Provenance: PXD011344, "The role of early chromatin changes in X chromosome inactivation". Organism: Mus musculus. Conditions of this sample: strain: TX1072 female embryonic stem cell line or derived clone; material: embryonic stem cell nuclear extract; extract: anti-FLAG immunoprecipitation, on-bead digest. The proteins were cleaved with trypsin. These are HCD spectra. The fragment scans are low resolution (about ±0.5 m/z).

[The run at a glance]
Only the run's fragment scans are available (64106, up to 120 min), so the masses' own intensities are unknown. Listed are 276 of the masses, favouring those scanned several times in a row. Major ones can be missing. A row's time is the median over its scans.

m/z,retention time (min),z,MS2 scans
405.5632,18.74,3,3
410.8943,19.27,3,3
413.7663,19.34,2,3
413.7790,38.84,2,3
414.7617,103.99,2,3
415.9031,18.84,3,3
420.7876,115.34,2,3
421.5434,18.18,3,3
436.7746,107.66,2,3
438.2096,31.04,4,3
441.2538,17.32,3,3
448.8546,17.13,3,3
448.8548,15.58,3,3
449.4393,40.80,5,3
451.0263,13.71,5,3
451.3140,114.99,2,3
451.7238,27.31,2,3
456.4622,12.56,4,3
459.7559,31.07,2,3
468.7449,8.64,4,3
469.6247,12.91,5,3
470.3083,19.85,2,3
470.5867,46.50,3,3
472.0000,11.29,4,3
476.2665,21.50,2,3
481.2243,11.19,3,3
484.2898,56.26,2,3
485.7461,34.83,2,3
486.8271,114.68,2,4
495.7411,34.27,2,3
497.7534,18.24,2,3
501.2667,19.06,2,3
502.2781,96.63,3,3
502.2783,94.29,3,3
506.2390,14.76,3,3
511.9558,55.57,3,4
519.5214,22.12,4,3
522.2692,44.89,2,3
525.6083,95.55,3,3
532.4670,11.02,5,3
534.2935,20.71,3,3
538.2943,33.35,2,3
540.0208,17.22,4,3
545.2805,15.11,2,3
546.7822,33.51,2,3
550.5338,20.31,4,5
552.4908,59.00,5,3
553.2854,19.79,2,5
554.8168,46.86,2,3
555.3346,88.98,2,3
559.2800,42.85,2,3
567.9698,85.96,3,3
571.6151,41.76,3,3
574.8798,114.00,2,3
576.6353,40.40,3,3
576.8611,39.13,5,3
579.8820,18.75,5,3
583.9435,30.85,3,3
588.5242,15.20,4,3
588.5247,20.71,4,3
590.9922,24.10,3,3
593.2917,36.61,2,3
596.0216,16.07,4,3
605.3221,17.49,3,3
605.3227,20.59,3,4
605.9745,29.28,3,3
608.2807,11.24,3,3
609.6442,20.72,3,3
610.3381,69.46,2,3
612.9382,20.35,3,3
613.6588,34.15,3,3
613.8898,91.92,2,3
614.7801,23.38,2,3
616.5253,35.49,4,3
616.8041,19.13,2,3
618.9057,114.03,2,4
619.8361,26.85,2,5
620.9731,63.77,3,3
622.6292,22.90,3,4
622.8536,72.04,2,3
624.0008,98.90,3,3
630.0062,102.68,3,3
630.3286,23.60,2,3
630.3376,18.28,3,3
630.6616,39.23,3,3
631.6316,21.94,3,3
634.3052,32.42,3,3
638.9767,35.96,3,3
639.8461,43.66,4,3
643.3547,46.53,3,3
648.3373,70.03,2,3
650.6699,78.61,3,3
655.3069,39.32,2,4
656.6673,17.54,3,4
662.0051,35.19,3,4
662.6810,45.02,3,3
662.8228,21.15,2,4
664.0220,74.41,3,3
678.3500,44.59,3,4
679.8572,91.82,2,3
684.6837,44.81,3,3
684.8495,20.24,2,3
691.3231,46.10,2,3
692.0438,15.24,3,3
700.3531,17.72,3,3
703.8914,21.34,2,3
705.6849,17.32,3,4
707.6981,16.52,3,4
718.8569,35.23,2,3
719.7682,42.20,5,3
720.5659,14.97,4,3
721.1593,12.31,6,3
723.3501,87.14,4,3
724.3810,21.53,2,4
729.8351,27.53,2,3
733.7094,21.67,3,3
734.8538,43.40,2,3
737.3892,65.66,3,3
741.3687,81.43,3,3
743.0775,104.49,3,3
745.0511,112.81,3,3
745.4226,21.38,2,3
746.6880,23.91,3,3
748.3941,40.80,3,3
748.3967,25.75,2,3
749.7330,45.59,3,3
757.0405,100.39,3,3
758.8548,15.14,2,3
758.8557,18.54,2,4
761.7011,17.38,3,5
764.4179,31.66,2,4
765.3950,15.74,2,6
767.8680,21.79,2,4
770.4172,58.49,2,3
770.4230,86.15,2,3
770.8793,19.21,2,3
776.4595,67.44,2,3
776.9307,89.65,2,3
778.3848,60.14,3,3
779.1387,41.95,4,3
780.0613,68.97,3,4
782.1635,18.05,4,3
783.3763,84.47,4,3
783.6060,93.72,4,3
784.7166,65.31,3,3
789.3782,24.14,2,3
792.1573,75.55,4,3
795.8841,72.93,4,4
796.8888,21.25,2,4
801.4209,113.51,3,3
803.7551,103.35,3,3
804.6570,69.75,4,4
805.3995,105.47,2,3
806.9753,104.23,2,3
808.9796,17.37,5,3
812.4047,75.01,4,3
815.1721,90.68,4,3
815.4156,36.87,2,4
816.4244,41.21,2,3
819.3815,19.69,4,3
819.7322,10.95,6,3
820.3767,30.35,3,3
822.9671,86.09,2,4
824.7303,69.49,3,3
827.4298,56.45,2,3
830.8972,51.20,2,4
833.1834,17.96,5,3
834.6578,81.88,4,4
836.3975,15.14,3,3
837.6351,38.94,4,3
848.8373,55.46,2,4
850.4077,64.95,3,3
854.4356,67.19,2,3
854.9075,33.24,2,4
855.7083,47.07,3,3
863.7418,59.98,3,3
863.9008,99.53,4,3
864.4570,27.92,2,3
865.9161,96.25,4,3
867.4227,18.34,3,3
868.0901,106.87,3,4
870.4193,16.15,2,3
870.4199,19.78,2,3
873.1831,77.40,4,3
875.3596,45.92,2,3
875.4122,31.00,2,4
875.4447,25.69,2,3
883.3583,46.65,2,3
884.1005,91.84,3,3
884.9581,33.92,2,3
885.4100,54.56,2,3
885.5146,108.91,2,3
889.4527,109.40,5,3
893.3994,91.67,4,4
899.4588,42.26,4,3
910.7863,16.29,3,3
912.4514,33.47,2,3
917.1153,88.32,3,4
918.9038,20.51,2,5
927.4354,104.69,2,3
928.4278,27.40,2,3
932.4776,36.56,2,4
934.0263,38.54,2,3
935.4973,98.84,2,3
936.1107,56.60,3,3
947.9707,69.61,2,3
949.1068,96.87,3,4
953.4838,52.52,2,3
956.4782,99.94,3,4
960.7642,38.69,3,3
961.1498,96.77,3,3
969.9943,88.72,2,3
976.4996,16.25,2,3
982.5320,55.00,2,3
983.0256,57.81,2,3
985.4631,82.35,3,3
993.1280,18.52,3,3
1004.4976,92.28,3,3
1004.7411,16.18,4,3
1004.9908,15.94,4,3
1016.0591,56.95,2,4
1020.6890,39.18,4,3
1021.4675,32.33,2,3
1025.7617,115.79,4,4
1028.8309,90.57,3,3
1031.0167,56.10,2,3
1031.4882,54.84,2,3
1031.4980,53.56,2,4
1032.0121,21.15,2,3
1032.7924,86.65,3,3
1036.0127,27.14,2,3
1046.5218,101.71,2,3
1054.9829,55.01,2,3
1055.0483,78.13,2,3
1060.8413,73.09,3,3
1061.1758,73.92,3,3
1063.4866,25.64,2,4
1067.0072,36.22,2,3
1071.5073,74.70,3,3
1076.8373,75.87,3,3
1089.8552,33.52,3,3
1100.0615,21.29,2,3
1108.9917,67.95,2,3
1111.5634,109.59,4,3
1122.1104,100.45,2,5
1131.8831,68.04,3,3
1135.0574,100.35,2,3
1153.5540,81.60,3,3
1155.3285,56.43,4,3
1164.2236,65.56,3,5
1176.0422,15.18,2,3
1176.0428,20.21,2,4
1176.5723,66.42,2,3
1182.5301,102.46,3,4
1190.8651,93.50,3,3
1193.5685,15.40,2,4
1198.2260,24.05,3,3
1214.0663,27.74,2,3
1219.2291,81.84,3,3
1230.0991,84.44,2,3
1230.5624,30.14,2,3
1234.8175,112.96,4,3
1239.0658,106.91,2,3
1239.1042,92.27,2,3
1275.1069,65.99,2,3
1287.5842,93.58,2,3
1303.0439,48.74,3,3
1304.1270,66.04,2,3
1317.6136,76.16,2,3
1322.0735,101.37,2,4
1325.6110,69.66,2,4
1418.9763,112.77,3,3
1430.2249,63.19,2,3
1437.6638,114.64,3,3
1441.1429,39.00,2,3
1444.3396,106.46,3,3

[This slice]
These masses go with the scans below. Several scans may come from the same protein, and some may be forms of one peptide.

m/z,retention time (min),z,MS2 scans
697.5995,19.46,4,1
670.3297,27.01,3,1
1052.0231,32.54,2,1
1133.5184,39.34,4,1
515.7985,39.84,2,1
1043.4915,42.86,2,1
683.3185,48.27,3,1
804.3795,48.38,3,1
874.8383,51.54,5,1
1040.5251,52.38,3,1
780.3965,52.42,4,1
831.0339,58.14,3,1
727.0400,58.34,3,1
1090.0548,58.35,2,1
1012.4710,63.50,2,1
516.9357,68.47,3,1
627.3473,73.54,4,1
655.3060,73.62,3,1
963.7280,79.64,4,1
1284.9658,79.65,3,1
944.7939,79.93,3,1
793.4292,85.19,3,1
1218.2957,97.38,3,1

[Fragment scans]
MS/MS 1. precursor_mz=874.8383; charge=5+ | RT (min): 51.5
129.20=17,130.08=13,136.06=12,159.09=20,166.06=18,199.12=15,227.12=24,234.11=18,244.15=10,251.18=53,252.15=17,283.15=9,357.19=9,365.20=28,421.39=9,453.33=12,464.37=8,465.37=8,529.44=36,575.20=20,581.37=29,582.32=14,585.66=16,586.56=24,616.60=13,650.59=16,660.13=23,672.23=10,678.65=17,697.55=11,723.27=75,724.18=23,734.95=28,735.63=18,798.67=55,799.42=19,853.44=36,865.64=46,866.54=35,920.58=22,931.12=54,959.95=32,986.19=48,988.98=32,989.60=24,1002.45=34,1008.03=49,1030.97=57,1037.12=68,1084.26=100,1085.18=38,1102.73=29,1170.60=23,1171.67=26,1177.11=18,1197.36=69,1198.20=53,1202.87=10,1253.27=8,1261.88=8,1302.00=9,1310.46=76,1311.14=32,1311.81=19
Marked peaks:
mz,ion
723.27,y_6+
986.19,y_16++
1084.26,y_18++ +PV
1197.36,y_20++ +PE
798.67,y_20+++
1261.88,y_21++ +E
1310.46,y_22++ +P
1177.11,y_31+++
251.18,b_2+ +IH
365.20,b_3+ +N
575.20,b_5+ +PL
421.39,b_7++ +EH
464.37,b_8++ +S
529.44,b_9++ +E
1170.60,b_10+ +L
585.66,b_10++
988.98,b_18++
136.06,Imm-Y
159.09,Imm-W
724.18,y_6+ M+1
Match: IHNPLEHSELPGKQGLPEPEPVWTEERLHPAKPYAEED isolated at M+1, highly likely, 90%
Protein: Leucine zipper protein 1 (Luzp1, Q8R4U7)

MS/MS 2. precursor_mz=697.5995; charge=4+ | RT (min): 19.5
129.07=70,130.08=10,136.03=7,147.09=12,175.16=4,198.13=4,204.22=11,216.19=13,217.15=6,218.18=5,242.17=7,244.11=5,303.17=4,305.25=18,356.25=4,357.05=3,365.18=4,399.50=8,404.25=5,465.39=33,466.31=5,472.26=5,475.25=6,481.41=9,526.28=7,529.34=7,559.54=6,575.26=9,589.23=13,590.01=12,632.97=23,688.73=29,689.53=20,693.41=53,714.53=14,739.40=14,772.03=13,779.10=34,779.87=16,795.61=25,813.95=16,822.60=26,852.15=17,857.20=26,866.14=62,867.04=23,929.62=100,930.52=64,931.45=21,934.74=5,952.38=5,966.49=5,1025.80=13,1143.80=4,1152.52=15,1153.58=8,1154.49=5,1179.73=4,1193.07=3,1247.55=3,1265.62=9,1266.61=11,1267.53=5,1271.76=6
Marked peaks:
mz,ion
147.09,y_1+ +K
204.22,y_2+ +G
305.25,y_3+ +T
404.25,y_4+ +V
475.25,y_5+ +A
929.62,y_11+
465.39,y_11++
529.34,y_12++ +K
481.41,b_8++
589.23,b_10++ +SE
714.53,b_12++ +YS
779.10,b_13++ +E
822.60,b_14++ +S
866.14,b_15++ +S
772.03,b_22+++
795.61,b_23+++ +A
857.20,b_15-H2O++
129.07,a_1+ or y_1-H2O+
693.41,p-H2O++++
136.03,Imm-Y
930.52,y_11+ M+1
Match: RRPMSAVYSEYSESSKPGSGGVAVTGK, almost certain, 98%
Protein: RIKEN cDNA 2900026A02 gene (2900026A02Rik, A0A1B0GR85)

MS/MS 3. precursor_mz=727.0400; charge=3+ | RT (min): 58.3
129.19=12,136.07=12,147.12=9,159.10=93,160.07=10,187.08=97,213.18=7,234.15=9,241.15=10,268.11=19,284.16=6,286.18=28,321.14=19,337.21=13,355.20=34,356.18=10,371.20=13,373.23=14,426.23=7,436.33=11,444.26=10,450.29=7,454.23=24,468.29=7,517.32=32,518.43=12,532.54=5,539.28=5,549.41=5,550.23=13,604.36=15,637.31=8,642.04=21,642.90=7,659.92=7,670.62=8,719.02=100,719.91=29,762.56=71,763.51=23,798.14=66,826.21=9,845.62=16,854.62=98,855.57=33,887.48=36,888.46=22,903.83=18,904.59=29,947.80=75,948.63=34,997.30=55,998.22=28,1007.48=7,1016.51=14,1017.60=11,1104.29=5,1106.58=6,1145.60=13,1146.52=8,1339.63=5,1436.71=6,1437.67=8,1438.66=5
Marked peaks:
mz,ion
147.12,y_1+ +K
234.15,y_2+ +S
321.14,y_3+ +S
517.32,y_5+ +PV
604.36,y_6+ +S
887.48,y_8+ +PW
1016.51,y_9+ +E
1145.60,y_10+ +E
642.04,y_11++ +H
1339.63,y_12+ +G
670.62,y_12++
1436.71,y_13+ +P
719.02,y_13++
762.56,y_14++ +S
798.14,y_15++ +A
532.54,y_15+++
854.62,y_16++ +L
903.83,y_17++ +V
947.80,y_18++ +S
997.30,y_19++ +V
187.08,b_2+ +SV
286.18,b_3+ +V
373.23,b_4+ +S
129.19,y_1-H2O+
845.62,y_16-H2O++
268.11,b_3-H2O+
355.20,b_4-H2O+
454.23,b_5-H2O+
444.26,a_5+ or y_8++
159.10,Imm-W
356.18,b_4-H2O+ M+1
518.43,y_5+ M+1
888.46,y_8+ M+1
1017.60,y_9+ M+1
1146.52,y_10+ M+1
Match: SVVSVLASPGHEEPWSPVSSK, almost certain, 99%
Protein: RIKEN cDNA 2900026A02 gene (2900026A02Rik, A0A1B0GR85)

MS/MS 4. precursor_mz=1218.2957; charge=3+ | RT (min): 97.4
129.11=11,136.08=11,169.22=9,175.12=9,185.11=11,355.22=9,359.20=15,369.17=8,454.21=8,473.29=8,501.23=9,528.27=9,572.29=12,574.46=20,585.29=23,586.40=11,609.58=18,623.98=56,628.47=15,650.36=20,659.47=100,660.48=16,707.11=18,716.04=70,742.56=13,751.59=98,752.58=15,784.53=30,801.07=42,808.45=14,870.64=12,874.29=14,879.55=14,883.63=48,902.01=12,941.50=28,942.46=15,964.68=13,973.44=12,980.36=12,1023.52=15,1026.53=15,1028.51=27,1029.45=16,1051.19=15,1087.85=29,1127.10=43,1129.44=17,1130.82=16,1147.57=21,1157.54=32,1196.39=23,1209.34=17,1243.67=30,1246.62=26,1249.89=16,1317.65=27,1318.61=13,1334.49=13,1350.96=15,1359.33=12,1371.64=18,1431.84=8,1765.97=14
Marked peaks:
mz,ion
175.12,y_1+ +R
359.20,y_3+ +PS
585.29,y_5+ +PE
941.50,y_9+
1028.51,y_10+ +S
1157.54,y_11+ +E
1371.64,y_13+ +TL
784.53,y_15++ +PV
1765.97,y_17+ +PT
883.63,y_17++
136.08,b_2++ +RL
1147.57,b_11+
574.46,b_11++
1246.62,b_12+ +V
623.98,b_12++
1317.65,b_13+ +A
659.47,b_13++
716.04,b_14++ +L
751.59,b_15++ +A
801.07,b_16++ +V
1359.33,y_28-H2O++
129.11,a_1+
586.40,y_5+ M+1
942.46,y_9+ M+1
1029.45,y_10+ M+1
1318.61,b_13+ M+1
Match: RLSLFGEDSAAVALAVASEPTPVTLESPSTAPEPSR, highly likely, 90%
Protein: RIKEN cDNA 2900026A02 gene (2900026A02Rik, A0A1B0GR85)

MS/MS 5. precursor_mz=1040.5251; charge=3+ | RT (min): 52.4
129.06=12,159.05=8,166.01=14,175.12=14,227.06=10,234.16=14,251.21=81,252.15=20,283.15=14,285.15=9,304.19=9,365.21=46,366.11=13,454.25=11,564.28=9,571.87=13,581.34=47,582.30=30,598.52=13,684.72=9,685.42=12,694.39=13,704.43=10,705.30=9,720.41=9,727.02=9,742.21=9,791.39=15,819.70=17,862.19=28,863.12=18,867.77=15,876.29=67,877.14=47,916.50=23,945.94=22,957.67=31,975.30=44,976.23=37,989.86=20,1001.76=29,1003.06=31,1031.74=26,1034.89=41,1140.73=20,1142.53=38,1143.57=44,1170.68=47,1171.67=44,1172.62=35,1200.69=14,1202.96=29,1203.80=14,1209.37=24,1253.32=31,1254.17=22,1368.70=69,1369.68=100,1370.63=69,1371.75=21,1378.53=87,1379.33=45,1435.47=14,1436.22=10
Marked peaks:
mz,ion
175.12,y_1+ +R
304.19,y_2+ +E
720.41,y_5+ +WTE
916.50,y_7+ +PV
1142.53,y_9+ +PE
571.87,y_9++
1368.70,y_11+ +PE
975.30,y_17++
1031.74,y_18++ +L
251.21,b_2+ +IH
365.21,b_3+ +N
704.43,b_6+ +PLE
1170.68,b_10+
727.02,b_13++ +PGK
791.39,b_14++ +Q
819.70,b_15++ +G
876.29,b_16++ +L
159.05,Imm-W
366.11,b_3+ M+1
Match: IHNPLEHSELPGKQGLPEPEPVWTEER isolated at M+1, more likely than not, 70%; IHNPLEHSELPGKQ(+0.98)GLPEPEPVWTEER, less likely, 10%; other, less likely, 20%
Protein: Leucine zipper protein 1 (Luzp1, Q8R4U7)

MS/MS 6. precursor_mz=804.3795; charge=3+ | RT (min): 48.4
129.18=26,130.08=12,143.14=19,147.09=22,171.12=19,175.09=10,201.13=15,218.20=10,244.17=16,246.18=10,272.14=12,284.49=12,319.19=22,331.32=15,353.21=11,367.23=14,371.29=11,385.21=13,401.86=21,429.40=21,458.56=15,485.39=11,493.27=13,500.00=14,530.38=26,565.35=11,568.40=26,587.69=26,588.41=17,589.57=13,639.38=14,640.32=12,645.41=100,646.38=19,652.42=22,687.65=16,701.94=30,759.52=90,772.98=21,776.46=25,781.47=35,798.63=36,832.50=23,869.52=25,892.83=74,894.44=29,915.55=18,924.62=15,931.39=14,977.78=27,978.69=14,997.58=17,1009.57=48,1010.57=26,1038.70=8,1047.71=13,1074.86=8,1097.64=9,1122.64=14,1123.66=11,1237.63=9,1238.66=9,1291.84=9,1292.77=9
Marked peaks:
mz,ion
218.20,y_2+ +AK
319.19,y_3+ +T
565.35,y_5+ +FV
652.42,y_6+ +S
781.47,y_7+ +E
894.44,y_8+ +I
1009.57,y_9+ +D
1122.64,y_10+ +L
1237.63,y_11+ +D
175.09,b_2+ +SS
429.40,b_8++
530.38,b_10++ +SD
701.94,b_13++ +DDL
759.52,b_14++ +D
997.58,b_18++
1097.64,b_20++ +VT
129.18,y_1-H2O+
201.13,y_2-NH3+
147.09,y_1+ or a_2+
587.69,b_11++ or b_16+++
645.41,b_6+ or b_12++
798.63,p-H2O+++
1010.57,y_9+ M+1
1123.66,y_10+ M+1
1238.66,y_11+ M+1
Match: SSGREKPDSDDDLDIESFVTAK, almost certain, 99%
Protein: Leucine zipper protein 1 (Luzp1, Q8R4U7)

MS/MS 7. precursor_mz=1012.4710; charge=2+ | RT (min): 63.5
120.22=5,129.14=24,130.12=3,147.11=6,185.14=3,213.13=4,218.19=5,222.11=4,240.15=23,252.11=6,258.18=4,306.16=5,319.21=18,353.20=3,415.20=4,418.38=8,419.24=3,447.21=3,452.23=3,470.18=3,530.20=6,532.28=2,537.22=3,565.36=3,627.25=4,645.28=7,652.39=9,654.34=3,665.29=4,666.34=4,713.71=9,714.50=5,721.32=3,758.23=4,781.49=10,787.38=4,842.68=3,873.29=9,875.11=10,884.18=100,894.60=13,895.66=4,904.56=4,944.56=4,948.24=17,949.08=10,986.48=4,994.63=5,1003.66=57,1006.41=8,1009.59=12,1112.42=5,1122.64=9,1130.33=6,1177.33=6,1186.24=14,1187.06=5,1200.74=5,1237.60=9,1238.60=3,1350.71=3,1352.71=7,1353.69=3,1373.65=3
Compared with scan 6, the neutral mass is about 387.19 Da lighter. The peaks in common include scan 6's y_3+, y_5+, y_6+, y_7+, y_8+, y_9+, y_10+ and y_11+.
Marked peaks:
mz,ion
147.11,y_1+ +K
218.19,y_2+ +A
319.21,y_3+ +T
418.38,y_4+ +V
565.36,y_5+ +F
652.39,y_6+ +S
781.49,y_7+ +E
894.60,y_8+ +I
1009.59,y_9+ +D
1122.64,y_10+ +L
1237.60,y_11+ +D
1352.71,y_12+ +D
884.18,y_16++
948.24,y_17++ +K
258.18,b_2+ +EK
470.18,b_4+ +PD
787.38,b_7+ +SDD
129.14,y_1-H2O+
875.11,y_16-H2O++
240.15,b_2-H2O+
452.23,b_4-H2O+
654.34,b_6-H2O+
1112.42,b_10-H2O+
1003.66,p-H2O++
120.22,Imm-F
895.66,y_8+ M+1
1238.60,y_11+ M+1
1353.69,y_12+ M+1
Match: EKPDSDDDLDIESFVTAK, almost certain, 99%
Protein: Leucine zipper protein 1 (Luzp1, Q8R4U7)

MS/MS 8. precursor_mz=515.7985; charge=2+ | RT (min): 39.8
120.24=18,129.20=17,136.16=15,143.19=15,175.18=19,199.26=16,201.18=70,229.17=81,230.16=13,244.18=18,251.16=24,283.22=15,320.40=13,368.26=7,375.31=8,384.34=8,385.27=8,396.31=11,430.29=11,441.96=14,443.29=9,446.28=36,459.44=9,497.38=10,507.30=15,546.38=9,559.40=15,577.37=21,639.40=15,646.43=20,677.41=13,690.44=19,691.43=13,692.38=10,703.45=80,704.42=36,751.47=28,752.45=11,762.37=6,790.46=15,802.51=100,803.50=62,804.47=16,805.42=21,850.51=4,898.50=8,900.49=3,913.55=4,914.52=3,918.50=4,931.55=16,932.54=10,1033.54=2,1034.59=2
Marked peaks:
mz,ion
175.18,y_1+ +R
375.31,y_3+ +SL
446.28,y_4+ +A
559.40,y_5+ +I
646.43,y_6+ +S
703.45,y_7+ +G
802.51,y_8+ +V
931.55,y_9+ +E
229.17,b_2+ +VE
385.27,b_4+ +VG
913.55,y_9-H2O+
368.26,b_4-NH3+
201.18,a_2+
704.42,y_7+ M+1
803.50,y_8+ M+1
932.54,y_9+ M+1
Match: VEVGSIASLR, almost certain, 99%
Protein: RIKEN cDNA 2900026A02 gene (2900026A02Rik, A0A1B0GR85)

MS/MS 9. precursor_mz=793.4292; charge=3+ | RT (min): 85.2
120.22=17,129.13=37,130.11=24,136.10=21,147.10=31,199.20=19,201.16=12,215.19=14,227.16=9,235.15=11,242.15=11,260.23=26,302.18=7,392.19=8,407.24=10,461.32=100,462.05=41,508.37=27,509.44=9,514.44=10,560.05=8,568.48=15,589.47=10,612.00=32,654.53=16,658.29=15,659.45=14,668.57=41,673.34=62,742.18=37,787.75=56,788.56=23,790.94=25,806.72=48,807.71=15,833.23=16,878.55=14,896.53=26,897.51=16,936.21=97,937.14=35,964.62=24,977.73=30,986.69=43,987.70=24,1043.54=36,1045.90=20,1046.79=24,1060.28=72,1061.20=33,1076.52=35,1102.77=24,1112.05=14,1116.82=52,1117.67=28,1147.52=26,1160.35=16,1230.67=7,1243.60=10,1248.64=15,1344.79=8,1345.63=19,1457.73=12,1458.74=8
Marked peaks:
mz,ion
147.10,y_1+ +K
260.23,y_2+ +L
407.24,y_3+ +F
508.37,y_4+ +T
896.53,y_8+
1043.54,y_9+ +F
1243.60,y_11+ +SI
1344.79,y_12+ +T
673.34,y_12++
1457.73,y_13+ +L
1112.05,y_20++
461.32,b_8++
568.48,b_10++ +LT
612.00,b_11++ +S
668.57,b_12++ +I
742.18,b_13++ +F
806.72,b_14++ +E
936.21,b_17++ +SGD
986.69,b_18++ +T
658.29,b_18+++
1060.28,b_19++ +F
1116.82,b_20++ +L
242.15,y_2-H2O+
1102.77,y_20-H2O++
977.73,b_18-H2O++
129.13,a_1+ or y_1-H2O+
878.55,b_16++ or y_8-H2O+
787.75,p-H2O+++
120.22,Imm-F
509.44,y_4+ M+1
897.51,y_8+ M+1
1458.74,y_13+ M+1
Match: RPRPLSVDLTSIFESGDTFLK, almost certain, 99%
Protein: RIKEN cDNA 2900026A02 gene (2900026A02Rik, A0A1B0GR85)

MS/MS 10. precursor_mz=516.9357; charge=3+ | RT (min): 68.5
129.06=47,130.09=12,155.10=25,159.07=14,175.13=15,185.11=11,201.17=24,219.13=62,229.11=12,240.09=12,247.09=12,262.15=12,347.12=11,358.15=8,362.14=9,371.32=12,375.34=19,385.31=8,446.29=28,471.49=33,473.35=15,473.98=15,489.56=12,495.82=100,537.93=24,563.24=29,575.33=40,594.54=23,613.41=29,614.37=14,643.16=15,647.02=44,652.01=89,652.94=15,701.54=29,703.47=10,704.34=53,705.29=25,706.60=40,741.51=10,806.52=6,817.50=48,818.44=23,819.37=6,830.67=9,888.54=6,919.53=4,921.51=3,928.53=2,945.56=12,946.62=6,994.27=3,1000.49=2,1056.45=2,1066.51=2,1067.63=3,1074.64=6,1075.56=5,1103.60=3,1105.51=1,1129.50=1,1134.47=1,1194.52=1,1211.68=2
Marked peaks:
mz,ion
175.13,y_1+ +R
262.15,y_2+ +S
375.34,y_3+ +L
446.29,y_4+ +A
575.33,y_5+ +E
704.34,y_6+ +E
817.50,y_7+ +L
945.56,y_8+ +K
473.35,y_8++
1074.64,y_9+ +E
537.93,y_9++
594.54,y_10++ +L
652.01,y_11++ +D
701.54,y_12++ +V
247.09,b_2+ +M(+15.99)V
362.14,b_3+ +D
1103.60,b_9+
928.53,y_8-NH3+
229.11,b_2-H2O+
219.13,a_2+
705.29,y_6+ M+1
818.44,y_7+ M+1
946.62,y_8+ M+1
1075.56,y_9+ M+1
Match: M(+15.99)VDLEKLEEALSR, almost certain, 99%
Protein: Leucine zipper protein 1 (Luzp1, Q8R4U7)

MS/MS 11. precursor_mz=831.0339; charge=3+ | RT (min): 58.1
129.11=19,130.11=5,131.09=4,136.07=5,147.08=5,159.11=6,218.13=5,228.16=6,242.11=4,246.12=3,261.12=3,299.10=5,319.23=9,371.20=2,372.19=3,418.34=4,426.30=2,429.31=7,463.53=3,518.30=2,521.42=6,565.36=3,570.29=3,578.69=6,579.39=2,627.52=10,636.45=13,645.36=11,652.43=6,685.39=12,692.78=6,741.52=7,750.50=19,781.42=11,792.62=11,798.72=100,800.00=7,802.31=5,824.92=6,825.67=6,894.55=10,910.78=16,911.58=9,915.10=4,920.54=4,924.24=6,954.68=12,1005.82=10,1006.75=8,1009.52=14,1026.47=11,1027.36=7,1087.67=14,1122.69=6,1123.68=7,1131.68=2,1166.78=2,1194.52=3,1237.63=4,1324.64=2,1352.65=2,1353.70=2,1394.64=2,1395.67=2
Against scan 6, the neutral mass is about 79.96 Da heavier. The peaks in common include scan 6's y_3+, y_5+, y_6+, y_7+, y_8+, y_9+, y_10+ and y_11+. Shifted by that mass, divided by the ion's charge: scan 6's b_10++ to 570.29.
Marked peaks:
mz,ion
218.13,y_2+ +AK
319.23,y_3+ +T
418.34,y_4+ +V
565.36,y_5+ +F
652.43,y_6+ +S
781.42,y_7+ +E
894.55,y_8+ +I
1009.52,y_9+ +D
1122.69,y_10+ +L
1237.63,y_11+ +D
1352.65,y_12+ +D
645.36,b_6+
429.31,b_8++ +PD
570.29,b_10++ +S(+79.97)D
685.39,b_12++ +DD
920.54,b_16++
129.11,y_1-H2O+
521.42,b_10-H3PO4++
578.69,b_11-H3PO4++
636.45,b_12-H3PO4++
692.78,b_13-H3PO4++
750.50,b_14-H3PO4++
798.72,p-H3PO4+++
1353.70,y_12+ M+1
Match: SSGREKPDS(+79.97)DDDLDIESFVTAK, highly likely, 95%
Protein: Leucine zipper protein 1 (Luzp1, Q8R4U7)

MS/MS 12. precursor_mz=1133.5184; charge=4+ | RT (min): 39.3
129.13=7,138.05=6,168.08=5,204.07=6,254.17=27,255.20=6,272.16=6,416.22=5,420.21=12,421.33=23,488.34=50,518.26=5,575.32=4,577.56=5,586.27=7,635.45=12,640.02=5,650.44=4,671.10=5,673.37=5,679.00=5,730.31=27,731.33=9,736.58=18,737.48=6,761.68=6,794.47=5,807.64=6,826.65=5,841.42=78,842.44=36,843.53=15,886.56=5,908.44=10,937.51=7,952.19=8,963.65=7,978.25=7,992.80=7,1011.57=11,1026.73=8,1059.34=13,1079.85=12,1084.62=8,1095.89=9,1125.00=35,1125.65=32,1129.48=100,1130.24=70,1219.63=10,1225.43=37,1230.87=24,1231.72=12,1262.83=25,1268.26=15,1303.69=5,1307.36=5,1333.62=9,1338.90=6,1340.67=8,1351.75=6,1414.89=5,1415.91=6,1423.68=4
Marked peaks: -
Match: no reliable match

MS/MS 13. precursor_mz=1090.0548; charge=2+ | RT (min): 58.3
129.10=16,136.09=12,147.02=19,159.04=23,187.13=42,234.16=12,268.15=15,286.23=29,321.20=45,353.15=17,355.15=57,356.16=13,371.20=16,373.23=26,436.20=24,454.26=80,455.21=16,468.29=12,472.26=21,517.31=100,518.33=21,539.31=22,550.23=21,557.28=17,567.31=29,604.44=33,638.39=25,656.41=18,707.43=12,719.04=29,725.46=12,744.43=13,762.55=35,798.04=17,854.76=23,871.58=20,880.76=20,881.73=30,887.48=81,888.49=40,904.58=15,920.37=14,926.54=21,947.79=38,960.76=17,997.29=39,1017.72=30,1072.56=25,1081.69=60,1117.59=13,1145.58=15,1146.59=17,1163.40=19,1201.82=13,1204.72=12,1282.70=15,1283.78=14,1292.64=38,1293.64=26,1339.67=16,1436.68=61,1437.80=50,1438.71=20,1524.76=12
Same neutral mass as scan 3, at another charge and at about the same time. Recurring here: that scan's y_10+, y_12+, y_13+, y_13++, y_14++, y_15++, y_18++ and y_19++.
Marked peaks:
mz,ion
147.02,y_1+ +K
234.16,y_2+ +S
321.20,y_3+ +S
517.31,y_5+ +PV
604.44,y_6+ +S
887.48,y_8+ +PW
1145.58,y_10+ +EE
1282.70,y_11+ +H
1339.67,y_12+ +G
1436.68,y_13+ +P
719.04,y_13++
762.55,y_14++ +S
798.04,y_15++ +A
947.79,y_18++ +SVL
997.29,y_19++ +V
187.13,b_2+ +SV
286.23,b_3+ +V
373.23,b_4+ +S
472.26,b_5+ +V
656.41,b_7+ +LA
1292.64,b_13+
129.10,y_1-H2O+
268.15,b_3-H2O+
355.15,b_4-H2O+
454.26,b_5-H2O+
567.31,b_6-H2O+
638.39,b_7-H2O+
725.46,b_8-H2O+
356.16,b_4-H2O+ M+1
455.21,b_5-H2O+ M+1
518.33,y_5+ M+1
888.49,y_8+ M+1
1283.78,y_11+ M+1
1293.64,b_13+ M+1
1437.80,y_13+ M+1
Match: SVVSVLASPGHEEPWSPVSSK, almost certain, 99%
Protein: RIKEN cDNA 2900026A02 gene (2900026A02Rik, A0A1B0GR85)

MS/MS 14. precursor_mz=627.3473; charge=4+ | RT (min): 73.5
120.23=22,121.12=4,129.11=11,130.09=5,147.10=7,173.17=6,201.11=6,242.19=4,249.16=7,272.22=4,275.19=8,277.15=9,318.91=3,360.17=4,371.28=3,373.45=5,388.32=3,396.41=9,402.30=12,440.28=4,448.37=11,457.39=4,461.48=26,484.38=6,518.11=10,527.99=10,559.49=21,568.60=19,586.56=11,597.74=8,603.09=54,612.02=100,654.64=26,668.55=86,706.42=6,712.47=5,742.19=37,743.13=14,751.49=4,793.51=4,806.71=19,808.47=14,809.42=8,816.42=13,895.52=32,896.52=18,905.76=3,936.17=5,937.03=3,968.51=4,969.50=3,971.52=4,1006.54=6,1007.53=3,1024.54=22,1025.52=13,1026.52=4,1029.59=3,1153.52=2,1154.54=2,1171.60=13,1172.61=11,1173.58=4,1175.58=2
Compared with scan 9, this peptide measures about 128.09 Da heavier. The peaks in common include scan 9's b_8++, b_10++, b_11++, b_12++, b_13++, b_14++, b_17++ and y_1+. Shifted by that mass: scan 9's y_2+ to 388.32 (y_3+ here), y_8+ to 1024.54 (y_9+ here), y_9+ to 1171.60 (y_10+ here).
Marked peaks:
mz,ion
147.10,y_1+ +K
275.19,y_2+ +K
388.32,y_3+ +L
318.91,y_5++ +TF
751.49,y_6+ +D
808.47,y_7+ +G
895.52,y_8+ +S
448.37,y_8++
1024.54,y_9+ +E
1171.60,y_10+ +F
586.56,y_10++
793.51,y_14++
1175.58,y_21++
461.48,b_8++
518.11,b_9++ +L
568.60,b_10++ +T
612.02,b_11++ +S
668.55,b_12++ +I
742.19,b_13++ +F
806.71,b_14++ +E
936.17,b_17++ +SGD
371.28,y_3-NH3+
1153.52,y_10-H2O+
559.49,b_10-H2O++
603.09,b_11-H2O++
129.11,a_1+ or y_1-H2O+
120.23,Imm-F
809.42,y_7+ M+1
896.52,y_8+ M+1
1025.52,y_9+ M+1
1172.61,y_10+ M+1
Match: RPRPLSVDLTSIFESGDTFLKK, almost certain, 99%
Protein: RIKEN cDNA 2900026A02 gene (2900026A02Rik, A0A1B0GR85)

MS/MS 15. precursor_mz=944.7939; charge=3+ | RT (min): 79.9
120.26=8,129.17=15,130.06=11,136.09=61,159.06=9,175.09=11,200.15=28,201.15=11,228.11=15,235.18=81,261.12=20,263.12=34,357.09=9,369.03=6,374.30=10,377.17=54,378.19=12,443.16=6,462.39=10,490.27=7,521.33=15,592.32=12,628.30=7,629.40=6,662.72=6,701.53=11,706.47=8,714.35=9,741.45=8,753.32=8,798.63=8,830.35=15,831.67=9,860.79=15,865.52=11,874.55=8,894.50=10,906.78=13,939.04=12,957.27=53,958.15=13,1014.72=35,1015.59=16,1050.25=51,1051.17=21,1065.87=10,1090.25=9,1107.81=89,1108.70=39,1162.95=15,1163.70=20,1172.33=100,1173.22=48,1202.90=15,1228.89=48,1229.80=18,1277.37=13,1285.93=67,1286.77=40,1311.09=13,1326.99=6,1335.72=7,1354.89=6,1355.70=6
Marked peaks:
mz,ion
261.12,y_2+ +NK
374.30,y_3+ +L
521.33,y_4+ +F
592.32,y_5+ +A
1354.89,y_11+
957.27,y_16++
1014.72,y_17++ +D
1050.25,y_18++ +A
1107.81,y_19++ +D
1172.33,y_20++ +E
1228.89,y_21++ +L
1285.93,y_22++ +N
263.12,b_2+ +YV
377.17,b_3+ +N
490.27,b_4+ +L
129.17,y_1-H2O+
235.18,a_2+
939.04,p-H2O+++
120.26,Imm-F
136.09,Imm-Y
378.19,b_3+ M+1
1355.70,y_11+ M+1
Match: YVNLEDADSQTIESYRNEIAFLNK, almost certain, 99%
Protein: Dual specificity protein kinase TTK (Ttk, P35761)

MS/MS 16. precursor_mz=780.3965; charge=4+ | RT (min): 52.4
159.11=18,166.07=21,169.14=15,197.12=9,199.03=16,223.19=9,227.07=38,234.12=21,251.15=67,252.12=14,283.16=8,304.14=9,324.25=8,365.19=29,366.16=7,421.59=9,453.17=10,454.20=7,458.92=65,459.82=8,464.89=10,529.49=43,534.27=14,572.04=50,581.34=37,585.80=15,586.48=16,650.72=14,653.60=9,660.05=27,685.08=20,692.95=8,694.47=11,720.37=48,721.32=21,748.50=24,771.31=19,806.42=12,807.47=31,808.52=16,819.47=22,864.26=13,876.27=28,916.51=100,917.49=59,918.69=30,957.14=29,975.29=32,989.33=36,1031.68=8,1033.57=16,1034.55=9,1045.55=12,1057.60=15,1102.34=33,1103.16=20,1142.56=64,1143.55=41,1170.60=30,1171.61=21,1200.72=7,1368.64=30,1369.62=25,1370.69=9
Marked peaks:
mz,ion
304.14,y_2+ +ER
534.27,y_4+ +TE
720.37,y_5+ +W
916.51,y_7+ +PV
458.92,y_7++
1045.55,y_8+ +E
1142.56,y_9+ +P
572.04,y_9++
1368.64,y_11+ +PE
685.08,y_11++
975.29,y_17++
650.72,y_17+++
1031.68,y_18++ +L
957.14,y_25+++
251.15,b_2+ +IH
365.19,b_3+ +N
464.89,b_8++
1057.60,b_9+ +E
529.49,b_9++
1170.60,b_10+ +L
585.80,b_10++
876.27,b_16++
989.33,b_18++ +PE
1102.34,b_20++ +PE
223.19,a_2+
819.47,y_6+ or b_15++
159.11,Imm-W
366.16,b_3+ M+1
721.32,y_5+ M+1
917.49,y_7+ M+1
1143.55,y_9+ M+1
1171.61,b_10+ M+1
1369.62,y_11+ M+1
Match: IHNPLEHSELPGKQGLPEPEPVWTEER, almost certain, 99%
Protein: Leucine zipper protein 1 (Luzp1, Q8R4U7)

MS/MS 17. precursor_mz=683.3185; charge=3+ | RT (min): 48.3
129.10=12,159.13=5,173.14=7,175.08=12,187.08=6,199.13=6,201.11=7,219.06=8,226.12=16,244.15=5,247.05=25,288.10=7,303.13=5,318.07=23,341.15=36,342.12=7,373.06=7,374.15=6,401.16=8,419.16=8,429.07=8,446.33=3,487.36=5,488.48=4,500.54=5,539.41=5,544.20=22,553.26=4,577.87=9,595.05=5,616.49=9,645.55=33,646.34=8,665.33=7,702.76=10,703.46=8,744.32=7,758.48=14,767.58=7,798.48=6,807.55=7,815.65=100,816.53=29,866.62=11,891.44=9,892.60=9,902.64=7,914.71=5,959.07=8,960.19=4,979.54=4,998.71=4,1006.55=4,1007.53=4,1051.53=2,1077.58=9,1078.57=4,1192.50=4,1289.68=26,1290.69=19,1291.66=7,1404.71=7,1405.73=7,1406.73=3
Marked peaks:
mz,ion
175.08,y_1+ +R
303.13,y_2+ +K
487.36,y_4+ +LA
244.15,y_4++
616.49,y_5+ +E
744.32,y_6+ +Q
891.44,y_7+ +F
446.33,y_7++
1006.55,y_8+ +D
1077.58,y_9+ +A
539.41,y_9++
1192.50,y_10+ +D
1289.68,y_11+ +P
645.55,y_11++
1404.71,y_12+ +D
702.76,y_12++
815.65,y_14++ +PQ
544.20,y_14+++
577.87,y_15+++ +T
959.07,y_17++ +DA
247.05,b_2+ +MD
318.07,b_3+ +A
419.16,b_4+ +T
892.60,y_16-H2O++
401.16,b_4-H2O+
219.06,a_2+
1078.57,y_9+ M+1
1290.69,y_11+ M+1
1405.73,y_12+ M+1
Match: MDATPQDPDADFQELAKR, almost certain, 99%
Protein: RIKEN cDNA 2900026A02 gene (2900026A02Rik, A0A1B0GR85)

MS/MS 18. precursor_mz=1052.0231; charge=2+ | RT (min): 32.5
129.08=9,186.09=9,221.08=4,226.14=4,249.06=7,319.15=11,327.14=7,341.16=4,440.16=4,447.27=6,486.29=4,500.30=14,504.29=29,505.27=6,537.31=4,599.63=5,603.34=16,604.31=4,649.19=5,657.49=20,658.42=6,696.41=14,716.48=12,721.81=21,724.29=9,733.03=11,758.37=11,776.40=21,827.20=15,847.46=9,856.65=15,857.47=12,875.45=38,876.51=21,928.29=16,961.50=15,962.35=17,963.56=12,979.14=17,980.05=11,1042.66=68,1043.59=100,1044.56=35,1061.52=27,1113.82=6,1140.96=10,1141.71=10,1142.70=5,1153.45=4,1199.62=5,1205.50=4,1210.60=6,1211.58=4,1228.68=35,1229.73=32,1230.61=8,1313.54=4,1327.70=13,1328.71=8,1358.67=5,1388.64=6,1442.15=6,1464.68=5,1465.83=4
Marked peaks:
mz,ion
319.15,y_3+ +GDK
447.27,y_4+ +K
504.29,y_5+ +G
603.34,y_6+ +V
716.48,y_7+ +I
1042.66,y_10+ +PND
1141.71,y_11+ +V
1228.68,y_12+ +S
1327.70,y_13+ +V
1464.68,y_14+ +H
733.03,y_14++
827.20,y_16++ +ST
928.29,y_18++ +SD
249.06,b_2+ +TF
776.40,b_7+
875.45,b_8+ +V
962.35,b_9+ +S
1061.52,b_10+ +V
979.14,b_19++
129.08,y_1-H2O+
486.29,y_5-H2O+
1210.60,y_12-H2O+
758.37,b_7-H2O+
221.08,a_2+
847.46,a_8+
505.27,y_5+ M+1
604.31,y_6+ M+1
876.51,b_8+ M+1
1142.70,y_11+ M+1
1229.73,y_12+ M+1
1328.71,y_13+ M+1
1465.83,y_14+ M+1
Match: TFSDSTHVSVPNDIVGKGDK, almost certain, 99%
Protein: Leucine zipper protein 1 (Luzp1, Q8R4U7)

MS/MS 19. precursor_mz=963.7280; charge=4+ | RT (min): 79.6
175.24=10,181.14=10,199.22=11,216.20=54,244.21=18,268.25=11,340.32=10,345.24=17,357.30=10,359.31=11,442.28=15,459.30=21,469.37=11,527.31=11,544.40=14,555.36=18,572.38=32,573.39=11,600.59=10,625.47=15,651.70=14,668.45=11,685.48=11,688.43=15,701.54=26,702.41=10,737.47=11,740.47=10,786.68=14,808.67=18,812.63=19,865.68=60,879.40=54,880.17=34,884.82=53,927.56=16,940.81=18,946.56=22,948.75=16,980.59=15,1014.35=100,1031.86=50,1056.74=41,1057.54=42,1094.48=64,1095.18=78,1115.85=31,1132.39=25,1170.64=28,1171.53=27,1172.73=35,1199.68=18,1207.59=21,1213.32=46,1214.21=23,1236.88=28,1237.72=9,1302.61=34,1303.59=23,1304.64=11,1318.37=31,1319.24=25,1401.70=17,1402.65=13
Marked peaks:
mz,ion
175.24,y_1+ +R
359.31,y_3+ +AL
625.47,y_5+ +HE
927.56,y_8+ +SSQ
1302.61,y_11+ +MED
1401.70,y_12+ +V
701.54,y_12++
786.68,y_14++ +AV
884.82,y_16++ +PV
948.75,y_17++ +Q
1318.37,y_24++
879.40,y_24+++
1056.74,y_29+++
1094.48,y_30+++ +L
216.20,b_2+ +SQ
345.24,b_3+ +E
459.30,b_4+ +N
572.38,b_5+ +I
685.48,b_6+ +L
199.22,b_2-NH3+
442.28,b_4-NH3+
555.36,b_5-NH3+
668.45,b_6-NH3+
1199.68,b_11-H2O+
1132.39,b_21-H2O++ or y_31+++
573.39,b_5+ M+1
1303.59,y_11+ M+1
1402.65,y_12+ M+1
Match: SQENILQGFSLPNKEGVDQPVAVVMEDSSQHEALR, almost certain, 99%
Protein: Leucine zipper protein 1 (Luzp1, Q8R4U7)

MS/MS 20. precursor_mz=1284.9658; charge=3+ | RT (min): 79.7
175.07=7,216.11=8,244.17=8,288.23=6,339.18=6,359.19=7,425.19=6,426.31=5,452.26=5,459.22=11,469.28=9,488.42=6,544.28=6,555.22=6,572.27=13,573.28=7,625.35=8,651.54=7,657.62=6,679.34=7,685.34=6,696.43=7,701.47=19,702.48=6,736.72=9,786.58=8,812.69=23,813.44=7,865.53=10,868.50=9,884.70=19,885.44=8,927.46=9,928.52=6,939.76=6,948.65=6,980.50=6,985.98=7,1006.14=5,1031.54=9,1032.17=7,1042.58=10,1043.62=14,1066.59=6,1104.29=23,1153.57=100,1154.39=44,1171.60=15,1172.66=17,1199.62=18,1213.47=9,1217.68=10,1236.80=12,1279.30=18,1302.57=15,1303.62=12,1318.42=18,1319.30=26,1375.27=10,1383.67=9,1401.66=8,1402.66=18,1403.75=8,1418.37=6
Marked peaks:
mz,ion
175.07,y_1+ +R
288.23,y_2+ +L
359.19,y_3+ +A
488.42,y_4+ +E
625.35,y_5+ +H
927.46,y_8+ +SSQ
1042.58,y_9+ +D
1171.60,y_10+ +E
1302.57,y_11+ +M
1401.66,y_12+ +V
701.47,y_12++
786.58,y_14++ +AV
884.70,y_16++ +PV
948.65,y_17++ +Q
1006.14,y_18++ +D
1318.42,y_24++
1418.37,y_26++ +SL
216.11,b_2+ +SQ
459.22,b_4+ +EN
572.27,b_5+ +I
685.34,b_6+ +L
813.44,b_7+ +Q
1217.68,b_11+
1153.57,y_10-H2O+
1383.67,y_12-H2O+
555.22,b_5-NH3+
1199.62,b_11-H2O+
544.28,a_5+
928.52,y_8+ M+1
1154.39,y_10-H2O+ M+1
1303.62,y_11+ M+1
Match: SQENILQGFSLPNKEGVDQPVAVVMEDSSQHEALR isolated at M+1, about even, 45%; SQENILQGFSLPN(+0.98)KEGVDQPVAVVMEDSSQHEALR, less likely, 25%; SQENILQGFSLPNKEGVDQ(+0.98)PVAVVMEDSSQHEALR, less likely, 20%; other, less likely, 10%
Protein: Leucine zipper protein 1 (Luzp1, Q8R4U7)

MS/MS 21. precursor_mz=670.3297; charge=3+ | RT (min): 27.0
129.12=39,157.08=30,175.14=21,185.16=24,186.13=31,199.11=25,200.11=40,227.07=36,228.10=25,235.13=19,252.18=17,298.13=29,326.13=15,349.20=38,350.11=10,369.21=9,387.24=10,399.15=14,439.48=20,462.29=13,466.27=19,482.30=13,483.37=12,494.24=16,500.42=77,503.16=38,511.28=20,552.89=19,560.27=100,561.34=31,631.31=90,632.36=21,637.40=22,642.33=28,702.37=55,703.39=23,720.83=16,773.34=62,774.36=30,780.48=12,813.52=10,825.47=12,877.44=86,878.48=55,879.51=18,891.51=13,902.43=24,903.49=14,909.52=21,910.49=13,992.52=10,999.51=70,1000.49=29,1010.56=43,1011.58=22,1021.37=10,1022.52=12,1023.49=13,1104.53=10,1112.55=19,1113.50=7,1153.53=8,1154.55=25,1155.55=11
Marked peaks:
mz,ion
175.14,y_1+ +R
503.16,y_4+ +PCQ
252.18,y_4++
560.27,y_5+ +G
631.31,y_6+ +A
702.37,y_7+ +A
773.34,y_8+ +A
387.24,y_8++
902.43,y_9+ +E
999.51,y_10+ +P
500.42,y_10++
186.13,b_2+ +GK
511.28,b_5+ +PDL
780.48,b_8+ +PAT
909.52,b_9+ +E
1010.56,b_10+ +T
157.08,y_1-H2O+
494.24,b_5-NH3+
891.51,b_9-H2O+
992.52,b_10-H2O+
561.34,y_5+ M+1
632.36,y_6+ M+1
703.39,y_7+ M+1
774.36,y_8+ M+1
903.49,y_9+ M+1
910.49,b_9+ M+1
1000.49,y_10+ M+1
1011.58,b_10+ M+1
Match: GKPDLPATETPEAAAGPCQR, almost certain, 99%
Protein: RIKEN cDNA 2900026A02 gene (2900026A02Rik, A0A1B0GR85)

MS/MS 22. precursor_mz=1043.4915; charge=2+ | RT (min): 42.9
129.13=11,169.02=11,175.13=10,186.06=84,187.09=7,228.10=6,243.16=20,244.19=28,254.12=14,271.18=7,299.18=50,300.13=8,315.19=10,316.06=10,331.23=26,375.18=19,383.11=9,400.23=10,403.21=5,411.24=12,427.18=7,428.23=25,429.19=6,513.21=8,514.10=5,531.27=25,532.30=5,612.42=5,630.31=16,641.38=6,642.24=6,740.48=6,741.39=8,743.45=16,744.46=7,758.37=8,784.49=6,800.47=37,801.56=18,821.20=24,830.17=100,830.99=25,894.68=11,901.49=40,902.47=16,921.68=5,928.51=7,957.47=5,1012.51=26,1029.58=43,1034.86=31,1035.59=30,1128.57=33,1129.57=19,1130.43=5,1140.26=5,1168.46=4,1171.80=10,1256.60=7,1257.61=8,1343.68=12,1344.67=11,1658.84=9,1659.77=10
Marked peaks:
mz,ion
244.19,y_2+ +PK
331.23,y_3+ +S
531.27,y_5+ +SL
743.45,y_7+ +PD
800.47,y_8+ +G
901.49,y_9+ +T
1029.58,y_10+ +Q
1128.57,y_11+ +V
1256.60,y_12+ +Q
1343.68,y_13+ +S
1658.84,y_16+ +PCD
894.68,y_17++ +E
186.06,b_2+ +AN
299.18,b_3+ +I
428.23,b_4+ +E
129.13,y_1-H2O+
427.18,y_4-NH3+
1012.51,y_10-NH3+
169.02,b_2-NH3+
411.24,b_4-NH3+
1168.46,b_11-NH3+
271.18,a_3+
400.23,a_4+
830.17,y_16++ or b_8+
1034.86,p-H2O++
429.19,b_4+ M+1
532.30,y_5+ M+1
744.46,y_7+ M+1
801.56,y_8+ M+1
902.47,y_9+ M+1
1129.57,y_11+ M+1
1344.67,y_13+ M+1
1659.77,y_16+ M+1
Match: ANIEPCDSQVQTGPDSLSPK, almost certain, 99%
Protein: RIKEN cDNA 2900026A02 gene (2900026A02Rik, A0A1B0GR85)

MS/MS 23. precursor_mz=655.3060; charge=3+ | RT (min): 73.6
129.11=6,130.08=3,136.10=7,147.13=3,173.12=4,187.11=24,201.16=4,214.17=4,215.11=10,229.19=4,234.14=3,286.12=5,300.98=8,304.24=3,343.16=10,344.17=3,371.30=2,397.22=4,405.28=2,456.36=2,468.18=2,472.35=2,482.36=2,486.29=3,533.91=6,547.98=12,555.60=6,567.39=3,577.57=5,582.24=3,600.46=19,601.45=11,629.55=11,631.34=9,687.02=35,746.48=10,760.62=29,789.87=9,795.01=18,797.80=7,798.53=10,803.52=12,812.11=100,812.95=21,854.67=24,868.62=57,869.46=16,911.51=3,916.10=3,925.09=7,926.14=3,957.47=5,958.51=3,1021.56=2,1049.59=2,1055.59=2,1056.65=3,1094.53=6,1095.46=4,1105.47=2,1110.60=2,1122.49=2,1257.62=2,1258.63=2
Marked peaks:
mz,ion
229.19,y_2+ +IP
304.24,b_2+ +FR
405.28,b_3+ +T
631.34,b_5+ +PE
957.47,b_8+ +PDN
1094.53,b_9+ +H
547.98,b_9++
1257.62,b_10+ +Y
629.55,b_10++
687.02,b_11++ +D
760.62,b_12++ +F
812.11,b_13++ +C
868.62,b_14++ +L
925.09,b_15++ +I
600.46,y_15-H2O+++
286.12,b_2-H2O+
916.10,b_15-H2O++
136.10,Imm-Y
958.51,b_8+ M+1
1095.46,b_9+ M+1
1258.63,b_10+ M+1
Match: FRTPEPDNHYDFCLIP, almost certain, 99%
Protein: Protein BEX4 (Bex4, Q9CWT2)

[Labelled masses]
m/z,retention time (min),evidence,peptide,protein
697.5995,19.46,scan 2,RRPMSAVYSEYSESSKPGSGGVAVTGK,RIKEN cDNA 2900026A02 gene (A0A1B0GR85)
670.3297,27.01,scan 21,GKPDLPATETPEAAAGPCQR,RIKEN cDNA 2900026A02 gene (A0A1B0GR85)
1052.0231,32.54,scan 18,TFSDSTHVSVPNDIVGKGDK,Luzp1
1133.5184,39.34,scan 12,not assigned,-
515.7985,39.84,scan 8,VEVGSIASLR,RIKEN cDNA 2900026A02 gene (A0A1B0GR85)
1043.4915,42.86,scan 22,ANIEPCDSQVQTGPDSLSPK,RIKEN cDNA 2900026A02 gene (A0A1B0GR85)
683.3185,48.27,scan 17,MDATPQDPDADFQELAKR,RIKEN cDNA 2900026A02 gene (A0A1B0GR85)
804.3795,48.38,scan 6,SSGREKPDSDDDLDIESFVTAK,Luzp1
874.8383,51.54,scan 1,IHNPLEHSELPGKQGLPEPEPVWTEERLHPAKPYAEED isolated at M+1,Luzp1
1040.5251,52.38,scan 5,IHNPLEHSELPGKQGLPEPEPVWTEER isolated at M+1 (uncertain),Luzp1
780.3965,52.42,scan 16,IHNPLEHSELPGKQGLPEPEPVWTEER,Luzp1
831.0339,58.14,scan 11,SSGREKPDS(+79.97)DDDLDIESFVTAK,Luzp1
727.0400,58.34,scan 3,SVVSVLASPGHEEPWSPVSSK,RIKEN cDNA 2900026A02 gene (A0A1B0GR85)
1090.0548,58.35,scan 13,SVVSVLASPGHEEPWSPVSSK,RIKEN cDNA 2900026A02 gene (A0A1B0GR85)
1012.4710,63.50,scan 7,EKPDSDDDLDIESFVTAK,Luzp1
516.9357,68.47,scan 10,M(+15.99)VDLEKLEEALSR,Luzp1
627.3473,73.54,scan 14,RPRPLSVDLTSIFESGDTFLKK,RIKEN cDNA 2900026A02 gene (A0A1B0GR85)
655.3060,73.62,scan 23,FRTPEPDNHYDFCLIP,Bex4
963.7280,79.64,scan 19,SQENILQGFSLPNKEGVDQPVAVVMEDSSQHEALR,Luzp1
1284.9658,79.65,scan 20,SQENILQGFSLPNKEGVDQPVAVVMEDSSQHEALR isolated at M+1 (modification uncertain),Luzp1
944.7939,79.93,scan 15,YVNLEDADSQTIESYRNEIAFLNK,Ttk
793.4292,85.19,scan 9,RPRPLSVDLTSIFESGDTFLK,RIKEN cDNA 2900026A02 gene (A0A1B0GR85)
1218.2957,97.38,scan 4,RLSLFGEDSAAVALAVASEPTPVTLESPSTAPEPSR,RIKEN cDNA 2900026A02 gene (A0A1B0GR85)

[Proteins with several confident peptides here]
- Scans 1, 5, 6, 7, 10, 11, 16, 18, 19 and 20: 7 peptides of Leucine zipper protein 1 (Luzp1, Q8R4U7). These scans cover residues 117-129, 511-530, 612-646, 652-673 and 1031-1068 of its 1068 residues.
- Scans 2, 3, 4, 8, 9, 13, 14, 17, 21 and 22: 9 peptides of RIKEN cDNA 2900026A02 gene (2900026A02Rik, A0A1B0GR85). These scans cover residues 5-14, 244-270, 283-304, 334-351, 439-474, 863-882, 1038-1058 and 1403-1422 of its 1767 residues.